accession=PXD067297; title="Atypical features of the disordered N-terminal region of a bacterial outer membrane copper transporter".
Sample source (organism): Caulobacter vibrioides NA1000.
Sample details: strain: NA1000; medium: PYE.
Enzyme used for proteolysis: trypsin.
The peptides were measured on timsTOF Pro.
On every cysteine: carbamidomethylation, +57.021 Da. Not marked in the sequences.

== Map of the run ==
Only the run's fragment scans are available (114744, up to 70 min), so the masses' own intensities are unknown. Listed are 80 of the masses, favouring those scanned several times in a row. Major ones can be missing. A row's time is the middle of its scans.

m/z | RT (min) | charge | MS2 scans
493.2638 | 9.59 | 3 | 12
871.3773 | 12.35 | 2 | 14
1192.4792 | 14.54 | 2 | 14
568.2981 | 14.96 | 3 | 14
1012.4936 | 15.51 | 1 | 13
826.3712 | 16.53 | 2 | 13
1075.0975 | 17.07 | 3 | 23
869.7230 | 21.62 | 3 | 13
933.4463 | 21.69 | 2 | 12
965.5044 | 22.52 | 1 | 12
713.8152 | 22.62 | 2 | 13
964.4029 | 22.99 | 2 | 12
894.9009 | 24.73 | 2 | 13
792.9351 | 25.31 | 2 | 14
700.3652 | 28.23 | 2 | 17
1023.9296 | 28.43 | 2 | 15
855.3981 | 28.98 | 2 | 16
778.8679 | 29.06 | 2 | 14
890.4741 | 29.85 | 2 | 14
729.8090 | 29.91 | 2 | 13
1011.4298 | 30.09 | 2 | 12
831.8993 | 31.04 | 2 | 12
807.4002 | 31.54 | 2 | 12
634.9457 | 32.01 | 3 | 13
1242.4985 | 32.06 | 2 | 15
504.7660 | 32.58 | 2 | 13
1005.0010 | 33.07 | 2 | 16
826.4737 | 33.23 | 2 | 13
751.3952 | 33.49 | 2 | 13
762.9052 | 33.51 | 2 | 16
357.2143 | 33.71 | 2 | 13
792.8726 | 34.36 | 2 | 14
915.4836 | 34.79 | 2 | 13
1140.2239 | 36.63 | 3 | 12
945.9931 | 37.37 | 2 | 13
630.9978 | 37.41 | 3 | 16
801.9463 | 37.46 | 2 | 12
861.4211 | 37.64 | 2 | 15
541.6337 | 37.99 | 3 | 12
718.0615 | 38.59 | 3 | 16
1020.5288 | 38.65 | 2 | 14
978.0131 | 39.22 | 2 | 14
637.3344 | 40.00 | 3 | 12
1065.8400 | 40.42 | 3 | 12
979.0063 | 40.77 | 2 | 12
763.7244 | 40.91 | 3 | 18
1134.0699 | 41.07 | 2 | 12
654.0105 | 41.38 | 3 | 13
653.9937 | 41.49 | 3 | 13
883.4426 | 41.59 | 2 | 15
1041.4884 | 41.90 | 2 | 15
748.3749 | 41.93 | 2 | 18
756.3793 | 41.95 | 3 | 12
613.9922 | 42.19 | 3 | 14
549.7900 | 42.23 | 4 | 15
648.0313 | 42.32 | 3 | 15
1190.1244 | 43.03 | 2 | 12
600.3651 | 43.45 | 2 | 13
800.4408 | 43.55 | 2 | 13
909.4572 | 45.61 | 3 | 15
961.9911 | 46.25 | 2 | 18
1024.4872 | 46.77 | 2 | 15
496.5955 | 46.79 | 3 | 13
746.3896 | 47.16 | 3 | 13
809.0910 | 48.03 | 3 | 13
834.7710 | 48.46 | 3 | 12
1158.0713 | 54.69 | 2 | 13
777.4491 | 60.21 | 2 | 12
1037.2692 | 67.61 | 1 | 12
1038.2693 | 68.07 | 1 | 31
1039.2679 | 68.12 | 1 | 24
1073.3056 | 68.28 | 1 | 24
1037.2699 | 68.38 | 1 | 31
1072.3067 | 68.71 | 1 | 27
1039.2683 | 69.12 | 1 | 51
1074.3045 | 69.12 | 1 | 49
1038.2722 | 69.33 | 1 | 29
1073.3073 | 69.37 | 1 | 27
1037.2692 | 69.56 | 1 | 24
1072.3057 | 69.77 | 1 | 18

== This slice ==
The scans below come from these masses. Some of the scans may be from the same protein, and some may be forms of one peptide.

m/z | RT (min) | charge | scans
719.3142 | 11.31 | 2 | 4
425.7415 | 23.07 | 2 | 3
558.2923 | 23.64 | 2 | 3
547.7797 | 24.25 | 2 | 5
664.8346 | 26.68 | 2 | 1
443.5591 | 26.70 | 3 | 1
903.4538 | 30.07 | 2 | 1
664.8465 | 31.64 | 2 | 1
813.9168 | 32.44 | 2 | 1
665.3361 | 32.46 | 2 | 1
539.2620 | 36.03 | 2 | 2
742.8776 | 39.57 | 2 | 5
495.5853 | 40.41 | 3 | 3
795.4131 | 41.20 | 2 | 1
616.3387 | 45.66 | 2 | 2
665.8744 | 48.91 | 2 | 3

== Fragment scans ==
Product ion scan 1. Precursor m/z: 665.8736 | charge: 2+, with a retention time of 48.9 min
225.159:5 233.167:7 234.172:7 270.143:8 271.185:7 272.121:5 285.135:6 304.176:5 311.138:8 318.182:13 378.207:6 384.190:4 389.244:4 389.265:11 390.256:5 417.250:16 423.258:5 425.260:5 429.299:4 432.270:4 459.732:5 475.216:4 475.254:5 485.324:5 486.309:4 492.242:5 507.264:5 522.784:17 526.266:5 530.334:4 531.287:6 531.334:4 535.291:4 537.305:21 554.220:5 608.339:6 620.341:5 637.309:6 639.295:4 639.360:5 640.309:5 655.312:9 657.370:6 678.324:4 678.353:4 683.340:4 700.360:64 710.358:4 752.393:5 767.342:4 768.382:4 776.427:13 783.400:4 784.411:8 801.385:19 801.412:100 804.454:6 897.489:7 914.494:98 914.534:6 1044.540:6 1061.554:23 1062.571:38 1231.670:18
Fragment assignments:
y3 +YLK	423.258
y4 +N	537.305
y5 +Y	700.360
y6 +T	801.412
y7 +L	914.494
y8 +F	1061.554
y8^2	531.287
y10 +GL	1231.670
b4	417.250
b5 +L	530.334
y5-NH3	683.340
y6-H2O	783.400
y8-NH3	1044.540
b7-H2O	776.427
prec-NH3^2	657.370
GLF internal	318.182
LTYN internal	492.242
Candidates:
1) VGLFLTYNYLK (99%)

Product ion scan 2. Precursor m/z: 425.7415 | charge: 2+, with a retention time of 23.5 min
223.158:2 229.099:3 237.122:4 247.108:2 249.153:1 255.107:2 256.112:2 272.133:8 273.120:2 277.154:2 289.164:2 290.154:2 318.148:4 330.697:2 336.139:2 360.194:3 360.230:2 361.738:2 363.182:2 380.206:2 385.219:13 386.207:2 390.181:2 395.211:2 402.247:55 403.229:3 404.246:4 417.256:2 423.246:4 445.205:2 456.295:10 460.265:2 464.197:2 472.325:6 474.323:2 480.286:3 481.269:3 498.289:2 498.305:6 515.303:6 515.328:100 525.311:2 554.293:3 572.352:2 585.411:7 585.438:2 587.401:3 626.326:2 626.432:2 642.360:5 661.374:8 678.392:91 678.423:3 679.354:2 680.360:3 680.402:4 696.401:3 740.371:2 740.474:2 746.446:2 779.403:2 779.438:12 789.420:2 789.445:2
Fragment assignments:
y2 +NR	289.164
y3 +L	402.247
y4 +L	515.328
y5 +Y	678.392
y6 +T	779.438
y2-NH3	272.133
y3-NH3	385.219
y4-NH3	498.305
b3-H2O	318.148
YL internal	277.154
Candidates:
1) ATYLLNR (99%)

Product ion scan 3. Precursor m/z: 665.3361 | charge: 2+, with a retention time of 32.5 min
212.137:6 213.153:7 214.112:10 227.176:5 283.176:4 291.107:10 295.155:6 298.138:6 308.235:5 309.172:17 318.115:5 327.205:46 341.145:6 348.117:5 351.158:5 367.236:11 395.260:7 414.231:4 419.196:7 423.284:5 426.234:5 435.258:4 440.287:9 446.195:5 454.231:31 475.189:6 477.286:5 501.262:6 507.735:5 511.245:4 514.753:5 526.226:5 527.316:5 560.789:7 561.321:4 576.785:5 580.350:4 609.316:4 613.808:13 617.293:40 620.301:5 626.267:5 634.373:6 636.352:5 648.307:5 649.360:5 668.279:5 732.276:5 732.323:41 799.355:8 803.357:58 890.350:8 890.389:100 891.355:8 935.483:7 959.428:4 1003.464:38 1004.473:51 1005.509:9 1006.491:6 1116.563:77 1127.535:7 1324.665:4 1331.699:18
Fragment assignments:
y4	454.231
y5 +Y	617.293
y6 +N(+0.98)	732.323
y7 +A	803.357
y8 +S	890.389
y9 +L	1003.464
y10 +L	1116.563
b3 +NVL	327.205
b4 +L	440.287
b5 +S	527.316
b6-H2O	580.350
LL internal	227.176
Candidates:
1) NVLLSAN(+0.98)YSYGK (99%)

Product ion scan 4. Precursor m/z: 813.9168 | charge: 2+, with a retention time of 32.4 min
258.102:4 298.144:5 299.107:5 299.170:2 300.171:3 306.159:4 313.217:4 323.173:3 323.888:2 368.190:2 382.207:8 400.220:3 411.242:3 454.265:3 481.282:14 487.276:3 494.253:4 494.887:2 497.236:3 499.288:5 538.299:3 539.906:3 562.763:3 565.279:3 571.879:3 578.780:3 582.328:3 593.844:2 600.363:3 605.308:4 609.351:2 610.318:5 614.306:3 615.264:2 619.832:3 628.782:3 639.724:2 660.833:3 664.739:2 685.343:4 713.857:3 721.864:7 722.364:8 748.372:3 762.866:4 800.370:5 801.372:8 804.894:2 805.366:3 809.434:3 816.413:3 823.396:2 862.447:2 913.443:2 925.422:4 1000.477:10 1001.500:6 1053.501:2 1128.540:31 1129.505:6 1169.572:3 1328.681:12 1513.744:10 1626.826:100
Fragment assignments:
y2 +MR	306.159
y5 +HEL	685.343
y6 +D	800.370
y7 +I	913.443
y8 +S	1000.477
y10 +GA	1128.540
y11^2 +V	614.306
y12 +T	1328.681
y13^2 +N	721.864
y14 +A	1513.744
b3 +IAN	299.170
b4 +T	400.220
b5 +V	499.288
y9-H2O	1053.501
y11-H2O^2	605.308
y14-H2O^2	748.372
b4-H2O	382.207
b5-H2O	481.282
b6-H2O	538.299
b7-NH3	610.318
prec	1626.826
y13^2 iso1	722.364
Candidates:
1) IANTVGASIDHELMR (99%)

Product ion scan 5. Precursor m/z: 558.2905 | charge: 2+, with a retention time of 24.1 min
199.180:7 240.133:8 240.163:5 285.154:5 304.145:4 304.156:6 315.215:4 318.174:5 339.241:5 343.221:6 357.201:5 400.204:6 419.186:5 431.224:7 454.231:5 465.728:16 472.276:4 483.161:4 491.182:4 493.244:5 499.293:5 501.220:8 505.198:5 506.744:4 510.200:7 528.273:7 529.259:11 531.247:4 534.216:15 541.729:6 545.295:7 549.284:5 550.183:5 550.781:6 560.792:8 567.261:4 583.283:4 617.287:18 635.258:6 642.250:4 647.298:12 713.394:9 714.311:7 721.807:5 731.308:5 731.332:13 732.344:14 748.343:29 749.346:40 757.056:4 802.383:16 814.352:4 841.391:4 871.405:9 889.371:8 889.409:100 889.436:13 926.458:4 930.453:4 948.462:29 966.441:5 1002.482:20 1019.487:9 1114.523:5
Fragment assignments:
y4	454.231
y5 +Y	617.287
y6 +N	731.332
y7 +A	802.383
y8 +S	889.409
y9 +L	1002.482
b5	499.293
y6-NH3	714.311
y8-H2O	871.405
y9-NH3^2	493.244
b7-NH3	732.344
a2	199.180
prec-H2O^2	549.284
Candidates:
1) LLSANYSYGK (99%)

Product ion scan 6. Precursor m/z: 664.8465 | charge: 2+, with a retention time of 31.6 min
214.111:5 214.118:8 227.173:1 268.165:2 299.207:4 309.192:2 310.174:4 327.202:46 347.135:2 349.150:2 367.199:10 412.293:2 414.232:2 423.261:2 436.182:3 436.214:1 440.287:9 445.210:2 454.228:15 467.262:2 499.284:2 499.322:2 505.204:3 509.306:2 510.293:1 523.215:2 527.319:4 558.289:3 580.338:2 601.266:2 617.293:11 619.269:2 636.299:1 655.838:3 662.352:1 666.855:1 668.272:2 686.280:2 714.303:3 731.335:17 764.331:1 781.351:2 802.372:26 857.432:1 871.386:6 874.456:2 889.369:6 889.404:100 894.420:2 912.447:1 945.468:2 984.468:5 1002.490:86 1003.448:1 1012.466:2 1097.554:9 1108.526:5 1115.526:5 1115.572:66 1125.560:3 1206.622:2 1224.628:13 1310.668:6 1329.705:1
Relative to scan 3, the neutral mass is about 0.98 Da lighter. The peaks in common include that scan's b3, b4, b5, y4 and y5. Moved by the same mass: that scan's y6 to 731.335, y7 to 802.372, y8 to 889.404, y9 to 1002.490, y10 to 1115.572.
Fragment assignments:
y3 +YGK	367.199
y4 +S	454.228
y5 +Y	617.293
y6 +N	731.335
y7 +A	802.372
y8 +S	889.404
y8^2	445.210
y9 +L	1002.490
y10 +L	1115.572
y10^2	558.289
b2 +NV	214.118
b3 +L	327.202
b4 +L	440.287
b5 +S	527.319
b10	1125.560
y4-H2O	436.214
y6-NH3	714.303
y8-H2O	871.386
y10-H2O	1097.554
b3-H2O	309.192
b3-NH3	310.174
b4-NH3	423.261
b5-H2O	509.306
b5-NH3	510.293
b9-NH3	945.468
b10-NH3	1108.526
a3	299.207
a4	412.293
a5	499.322
prec-H2O^2	655.838
LL internal	227.173
ANY internal	349.150
SANY internal	436.182
Candidates:
1) NVLLSANYSYGK (99%)

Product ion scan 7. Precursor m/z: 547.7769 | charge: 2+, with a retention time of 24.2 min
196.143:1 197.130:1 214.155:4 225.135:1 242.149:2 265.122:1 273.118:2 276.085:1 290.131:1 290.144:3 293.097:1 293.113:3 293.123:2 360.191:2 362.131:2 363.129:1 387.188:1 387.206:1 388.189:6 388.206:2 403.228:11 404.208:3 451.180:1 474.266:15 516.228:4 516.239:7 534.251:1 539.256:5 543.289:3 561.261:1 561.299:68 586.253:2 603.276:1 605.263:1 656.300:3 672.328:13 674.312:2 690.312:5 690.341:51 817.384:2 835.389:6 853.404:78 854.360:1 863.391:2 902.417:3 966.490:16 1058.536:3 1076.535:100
Fragment assignments:
y2 +DR	290.144
y3 +L	403.228
y4 +A	474.266
y5 +S	561.299
y6 +E	690.341
y7 +Y	853.404
y8 +L	966.490
b2 +QL	242.149
b4 +YE	534.251
y2-NH3	273.118
y5-H2O	543.289
y6-H2O	672.328
y7-H2O	835.389
b3-H2O	387.206
b3-NH3	388.189
b4-H2O	516.239
b5-H2O	603.276
b6-H2O	674.312
b8-H2O	902.417
a2	214.155
prec-NH3^2	539.256
YE internal	293.113
SALD internal	387.188
YESA internal	451.180
Candidates:
1) QLYESALDR (99%)

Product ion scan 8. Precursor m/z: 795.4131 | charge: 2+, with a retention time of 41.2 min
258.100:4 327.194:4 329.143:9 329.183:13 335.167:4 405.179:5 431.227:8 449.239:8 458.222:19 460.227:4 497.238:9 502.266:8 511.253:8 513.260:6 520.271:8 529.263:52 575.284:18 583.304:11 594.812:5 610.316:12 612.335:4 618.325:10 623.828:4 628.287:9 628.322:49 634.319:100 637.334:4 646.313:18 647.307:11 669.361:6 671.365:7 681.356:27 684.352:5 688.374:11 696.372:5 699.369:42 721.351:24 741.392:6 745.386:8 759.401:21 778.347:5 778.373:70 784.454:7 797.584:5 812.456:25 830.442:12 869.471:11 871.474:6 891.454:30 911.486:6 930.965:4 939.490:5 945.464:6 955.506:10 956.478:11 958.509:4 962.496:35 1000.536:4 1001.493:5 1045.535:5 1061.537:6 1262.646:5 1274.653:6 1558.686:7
Fragment assignments:
y6	634.319
y7 +S	721.351
y8 +G	778.373
y9 +L	891.454
y10 +A	962.496
b3 +SIQ	329.183
b4 +E	458.222
b5 +A	529.263
b6 +V	628.322
b7 +A	699.369
b8 +L	812.456
b9 +G	869.471
y10-NH3	945.464
b5-H2O	511.253
b6-H2O	610.316
b7-H2O	681.356
b10-NH3	939.490
a8	784.454
QEA internal	329.143
SPGY internal	405.179
PGYI internal	431.227
PGYIA internal	502.266
Candidates:
1) SIQEAVALGSPGYIAN (99%)

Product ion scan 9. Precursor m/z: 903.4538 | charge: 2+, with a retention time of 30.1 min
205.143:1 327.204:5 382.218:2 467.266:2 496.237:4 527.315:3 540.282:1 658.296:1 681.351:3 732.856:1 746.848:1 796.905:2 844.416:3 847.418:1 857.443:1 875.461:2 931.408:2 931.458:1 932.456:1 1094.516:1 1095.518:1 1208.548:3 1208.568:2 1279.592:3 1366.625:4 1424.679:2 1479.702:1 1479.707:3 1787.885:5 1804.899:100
Against scan 6, the neutral mass is about 477.21 Da heavier. Recurring here: that scan's b3 and b5. Moved by the same mass: scan 6's y3 to 844.416 (y7 here), y4 to 931.458 (y8 here), y5 to 1094.516 (y9 here), y6 to 1208.568 (y10 here), y7 to 1279.592 (y11 here).
Fragment assignments:
y4	496.237
y6 +GK	681.351
y7 +Y	844.416
y8 +S	931.458
y9 +Y	1094.516
y10 +N	1208.568
y11 +A	1279.592
y12 +S	1366.625
y13 +L	1479.707
y14^2 +L	796.905
b3 +NVL	327.204
b5 +LS	527.315
b8 +ANY	875.461
b8-H2O	857.443
y9 iso1	1095.518
Candidates:
1) NVLLSANYSYGKDAYK (99%)

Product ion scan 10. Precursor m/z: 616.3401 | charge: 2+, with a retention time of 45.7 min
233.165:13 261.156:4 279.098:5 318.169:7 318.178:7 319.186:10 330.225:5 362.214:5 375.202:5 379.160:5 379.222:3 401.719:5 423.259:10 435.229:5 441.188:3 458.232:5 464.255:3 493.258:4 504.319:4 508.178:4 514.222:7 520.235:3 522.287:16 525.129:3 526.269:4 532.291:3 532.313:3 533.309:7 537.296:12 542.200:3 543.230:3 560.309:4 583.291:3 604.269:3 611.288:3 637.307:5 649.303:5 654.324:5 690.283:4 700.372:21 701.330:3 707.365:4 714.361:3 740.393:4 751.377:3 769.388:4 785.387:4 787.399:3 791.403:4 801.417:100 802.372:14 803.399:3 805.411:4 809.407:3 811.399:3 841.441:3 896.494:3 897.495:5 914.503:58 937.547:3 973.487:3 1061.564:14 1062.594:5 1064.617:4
Relative to scan 1, the neutral mass is about 99.07 Da lighter. The peaks in common include scan 1's y3, y4, y5, y6, y7 and y8. Moved by the same mass: that scan's b4 to 318.178 (b3 here).
Fragment assignments:
y3 +YLK	423.259
y4 +N	537.296
y5 +Y	700.372
y6 +T	801.417
y7 +L	914.503
y8 +F	1061.564
b3 +GLF	318.178
b5 +LT	532.313
b7 +YN	809.407
y7-H2O	896.494
y8-H2O^2	522.287
b7-H2O	791.403
a5	504.319
TYN internal	379.160
Candidates:
1) GLFLTYNYLK (99%)

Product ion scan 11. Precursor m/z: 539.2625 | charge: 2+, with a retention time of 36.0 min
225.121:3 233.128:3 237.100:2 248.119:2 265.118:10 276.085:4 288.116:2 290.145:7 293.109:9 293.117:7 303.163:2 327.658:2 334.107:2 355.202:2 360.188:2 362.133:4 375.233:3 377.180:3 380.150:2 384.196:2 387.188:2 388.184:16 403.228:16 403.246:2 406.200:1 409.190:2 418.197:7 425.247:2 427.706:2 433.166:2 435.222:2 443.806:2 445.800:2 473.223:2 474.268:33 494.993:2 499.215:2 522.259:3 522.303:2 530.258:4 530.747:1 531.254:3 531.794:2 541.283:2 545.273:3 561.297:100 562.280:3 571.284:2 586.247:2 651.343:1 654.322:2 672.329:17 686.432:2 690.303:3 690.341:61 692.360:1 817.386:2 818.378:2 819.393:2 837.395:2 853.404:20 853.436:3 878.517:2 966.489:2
Against scan 7, the neutral mass is about 17.03 Da lighter. The peaks in common include scan 7's y2, y3, y4, y5, y6, y7 and y8. Shifted by that mass: that scan's b2 to 225.121.
Fragment assignments:
y2 +DR	290.145
y3 +L	403.228
y4 +A	474.268
y5 +S	561.297
y6 +E	690.341
y7 +Y	853.404
y8 +L	966.489
b2 +(-17.03)-QL	225.121
b3 +Y	388.184
y6-H2O	672.329
y7-H2O^2	418.197
b4-H2O	499.215
b5-H2O	586.247
a3	360.188
prec-H2O^2	530.258
prec-NH3^2	530.747
ESA internal	288.116
SALD internal	387.188
Candidates:
1) (-17.03)-QLYESALDR (99%)

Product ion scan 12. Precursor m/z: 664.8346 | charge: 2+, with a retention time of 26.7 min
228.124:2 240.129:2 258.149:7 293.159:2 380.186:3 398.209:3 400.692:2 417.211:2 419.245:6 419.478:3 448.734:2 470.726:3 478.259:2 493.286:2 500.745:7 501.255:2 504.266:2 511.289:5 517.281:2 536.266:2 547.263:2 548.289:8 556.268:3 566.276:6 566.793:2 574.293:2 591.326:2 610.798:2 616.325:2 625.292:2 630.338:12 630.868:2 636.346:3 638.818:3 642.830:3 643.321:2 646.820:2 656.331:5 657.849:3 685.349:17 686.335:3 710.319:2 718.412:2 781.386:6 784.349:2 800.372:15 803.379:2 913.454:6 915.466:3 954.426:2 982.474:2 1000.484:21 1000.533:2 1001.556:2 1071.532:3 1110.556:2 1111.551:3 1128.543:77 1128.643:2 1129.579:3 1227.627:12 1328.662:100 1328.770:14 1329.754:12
Compared with scan 4, the neutral mass is about 298.16 Da lighter. Shared peaks include that scan's y5, y6, y7, y8 and y10.
Fragment assignments:
y3 +LMR	419.245
y4 +E	548.289
y5 +H	685.349
y6 +D	800.372
y6^2	400.692
y7 +I	913.454
y8 +S	1000.484
y8^2	500.745
y9 +A	1071.532
y9^2	536.266
y10 +G	1128.543
y11 +V	1227.627
b3 +TVG	258.149
b8	781.386
y8-H2O	982.474
y10-H2O	1110.556
y10-NH3^2	556.268
b5-H2O	398.209
b6-H2O	511.289
prec-NH3^2	656.331
prec	1328.662
Candidates:
1) TVGASIDHELMR (99%)

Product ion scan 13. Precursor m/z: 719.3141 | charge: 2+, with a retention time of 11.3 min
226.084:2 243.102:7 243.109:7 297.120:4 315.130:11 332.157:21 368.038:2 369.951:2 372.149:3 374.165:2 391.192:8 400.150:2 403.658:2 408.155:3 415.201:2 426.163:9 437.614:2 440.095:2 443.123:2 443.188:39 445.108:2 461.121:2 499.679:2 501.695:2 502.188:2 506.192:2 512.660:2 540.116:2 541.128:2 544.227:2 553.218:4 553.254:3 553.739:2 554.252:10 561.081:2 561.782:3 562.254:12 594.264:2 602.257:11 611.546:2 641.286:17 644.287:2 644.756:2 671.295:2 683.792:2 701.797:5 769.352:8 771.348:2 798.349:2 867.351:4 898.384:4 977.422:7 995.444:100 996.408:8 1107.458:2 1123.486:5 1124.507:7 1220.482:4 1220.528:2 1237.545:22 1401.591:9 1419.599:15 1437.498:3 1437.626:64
Fragment assignments:
y3 +SER	391.192
y4 +Y	554.252
y5 +S	641.286
y6 +Q	769.352
y7 +E	898.384
y8 +P	995.444
y9 +Q	1123.486
y9^2	562.254
y10 +N	1237.545
y11^2 +E	683.792
b3 +AEN	315.130
b4 +Q	443.188
y3-NH3	374.165
y8-H2O	977.422
y9-H2O^2	553.254
y9-NH3^2	553.739
y10-NH3	1220.528
b3-H2O	297.120
b4-NH3	426.163
b8-NH3	867.351
prec	1437.626
NQ internal	243.109
ENQ internal	372.149
Candidates:
1) AENQPEQSYSER (99%)

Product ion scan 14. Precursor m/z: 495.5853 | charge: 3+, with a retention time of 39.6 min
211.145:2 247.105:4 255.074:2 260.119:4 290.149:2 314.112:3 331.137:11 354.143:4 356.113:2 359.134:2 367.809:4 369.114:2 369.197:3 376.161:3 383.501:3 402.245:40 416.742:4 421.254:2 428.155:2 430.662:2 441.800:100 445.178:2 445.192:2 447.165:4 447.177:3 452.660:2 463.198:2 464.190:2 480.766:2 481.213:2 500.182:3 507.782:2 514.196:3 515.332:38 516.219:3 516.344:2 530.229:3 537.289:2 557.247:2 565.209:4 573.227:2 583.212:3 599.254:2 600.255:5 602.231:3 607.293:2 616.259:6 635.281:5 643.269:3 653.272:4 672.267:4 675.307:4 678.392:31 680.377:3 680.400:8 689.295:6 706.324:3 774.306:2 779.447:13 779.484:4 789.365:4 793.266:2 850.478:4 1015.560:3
Relative to scan 2, this peptide measures about 634.27 Da heavier. Recurring here: scan 2's y3, y4, y5 and y6.
Fragment assignments:
y3 +LNR	402.245
y4 +L	515.332
y5 +Y	678.392
y6 +T	779.447
y7 +A	850.478
b3 +NNF	376.161
b4 +S	463.198
b6 +AT	635.281
b7 +A	706.324
y7-H2O^2	416.742
b3-NH3	359.134
b4-H2O	445.178
b5-H2O	516.219
b7-NH3	689.295
b8-H2O	789.365
Candidates:
1) NNFSATATYLLNR (99%)

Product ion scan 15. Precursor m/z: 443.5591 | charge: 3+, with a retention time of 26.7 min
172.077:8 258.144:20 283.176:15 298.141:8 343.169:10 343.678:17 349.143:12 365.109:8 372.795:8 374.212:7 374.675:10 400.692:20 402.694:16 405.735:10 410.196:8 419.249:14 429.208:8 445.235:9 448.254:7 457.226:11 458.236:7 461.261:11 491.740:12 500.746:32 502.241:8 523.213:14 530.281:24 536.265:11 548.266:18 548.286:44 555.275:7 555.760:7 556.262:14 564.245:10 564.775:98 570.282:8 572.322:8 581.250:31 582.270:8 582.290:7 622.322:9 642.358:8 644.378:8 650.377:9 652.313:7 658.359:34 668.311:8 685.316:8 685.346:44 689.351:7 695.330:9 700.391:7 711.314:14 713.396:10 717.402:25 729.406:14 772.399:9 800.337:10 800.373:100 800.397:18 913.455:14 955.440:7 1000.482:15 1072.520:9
Same neutral mass as scan 12, at another charge and at about the same time. Shared peaks include that scan's y4, y5, y6, y6^2, y7, y8, y8^2 and y9^2.
Fragment assignments:
y3 +LMR	419.249
y4 +E	548.286
y5 +H	685.346
y6 +D	800.373
y6^2	400.692
y7 +I	913.455
y7^2	457.226
y8 +S	1000.482
y8^2	500.746
y9^2 +A	536.265
y10^2 +G	564.775
b3 +TVG	258.144
y4-H2O	530.281
y5-NH3	668.311
y8-H2O^2	491.740
y10-NH3^2	556.262
Candidates:
1) TVGASIDHELMR (99%)

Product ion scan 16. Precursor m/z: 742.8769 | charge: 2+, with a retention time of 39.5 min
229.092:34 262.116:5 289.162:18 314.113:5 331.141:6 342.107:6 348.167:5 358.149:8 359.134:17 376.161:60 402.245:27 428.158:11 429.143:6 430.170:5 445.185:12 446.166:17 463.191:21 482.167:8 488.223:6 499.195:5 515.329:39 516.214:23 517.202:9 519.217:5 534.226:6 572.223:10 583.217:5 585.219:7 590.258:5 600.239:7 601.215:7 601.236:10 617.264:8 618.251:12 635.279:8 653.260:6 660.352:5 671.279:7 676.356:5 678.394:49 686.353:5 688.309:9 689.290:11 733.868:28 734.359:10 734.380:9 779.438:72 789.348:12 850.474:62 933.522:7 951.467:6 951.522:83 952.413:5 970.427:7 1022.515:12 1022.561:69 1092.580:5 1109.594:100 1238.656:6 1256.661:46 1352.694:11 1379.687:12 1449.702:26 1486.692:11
Same neutral mass as scan 14, in a different charge state and at about the same time. Shared peaks include that scan's b3, b4, b6, y3, y4, y5, y6 and y7.
Fragment assignments:
y2 +NR	289.162
y3 +L	402.245
y4 +L	515.329
y5 +Y	678.394
y6 +T	779.438
y7 +A	850.474
y8 +T	951.522
y9 +A	1022.561
y10 +S	1109.594
y11 +F	1256.661
b2 +NN	229.092
b3 +F	376.161
b4 +S	463.191
b5 +A	534.226
b6 +T	635.279
b9 +ATY	970.427
y8-H2O	933.522
y10-NH3	1092.580
y11-H2O	1238.656
y12-H2O	1352.694
b3-H2O	358.149
b3-NH3	359.134
b4-H2O	445.185
b4-NH3	446.166
b5-H2O	516.214
b5-NH3	517.202
b6-H2O	617.264
b6-NH3	618.251
b7-H2O	688.309
b7-NH3	689.290
b8-H2O	789.348
b9-H2O	952.413
a3	348.167
prec-H2O^2	733.868
prec-NH3^2	734.359
NF internal	262.116
Candidates:
1) NNFSATATYLLNR (99%)

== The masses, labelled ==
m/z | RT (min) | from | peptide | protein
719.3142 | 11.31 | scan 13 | AENQPEQSYSER | CarD-family transcriptional regulator (A0A0H3C7K7)
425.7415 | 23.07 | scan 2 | ATYLLNR | Beta-barrel porin type 2 (A0A0H3C3X1)
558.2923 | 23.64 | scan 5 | LLSANYSYGK | Beta-barrel porin type 2 (A0A0H3C3X1)
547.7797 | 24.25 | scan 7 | QLYESALDR | CarD-family transcriptional regulator (A0A0H3C7K7)
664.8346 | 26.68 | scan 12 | TVGASIDHELMR | Beta-barrel porin type 2 (A0A0H3C3X1)
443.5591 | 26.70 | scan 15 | TVGASIDHELMR | Beta-barrel porin type 2 (A0A0H3C3X1)
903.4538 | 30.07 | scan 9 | NVLLSANYSYGKDAYK | Beta-barrel porin type 2 (A0A0H3C3X1)
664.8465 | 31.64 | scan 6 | NVLLSANYSYGK | Beta-barrel porin type 2 (A0A0H3C3X1)
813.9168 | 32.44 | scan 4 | IANTVGASIDHELMR | Beta-barrel porin type 2 (A0A0H3C3X1)
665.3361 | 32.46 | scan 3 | NVLLSAN(+0.98)YSYGK | Beta-barrel porin type 2 (A0A0H3C3X1)
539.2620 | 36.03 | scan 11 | (-17.03)-QLYESALDR | CarD-family transcriptional regulator (A0A0H3C7K7)
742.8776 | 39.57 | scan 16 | NNFSATATYLLNR | Beta-barrel porin type 2 (A0A0H3C3X1)
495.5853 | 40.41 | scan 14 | NNFSATATYLLNR | Beta-barrel porin type 2 (A0A0H3C3X1)
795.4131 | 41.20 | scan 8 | SIQEAVALGSPGYIAN | Beta-barrel porin type 2 (A0A0H3C3X1)
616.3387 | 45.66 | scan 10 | GLFLTYNYLK | Beta-barrel porin type 2 (A0A0H3C3X1)
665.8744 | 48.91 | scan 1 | VGLFLTYNYLK | Beta-barrel porin type 2 (A0A0H3C3X1)

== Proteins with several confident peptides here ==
- Scans 1, 2, 3, 4, 5, 6, 8, 9, 10, 12, 14, 15 and 16: 10 peptides of Beta-barrel porin type 2 (CCNA_00162, A0A0H3C3X1). These scans cover residues 321-364, 373-385 and 387-397 of its 422 residues.
- Scans 7, 11 and 13: 2 peptides of CarD-family transcriptional regulator (CCNA_00690, A0A0H3C7K7). These scans cover residues 119-139 of its 167 residues.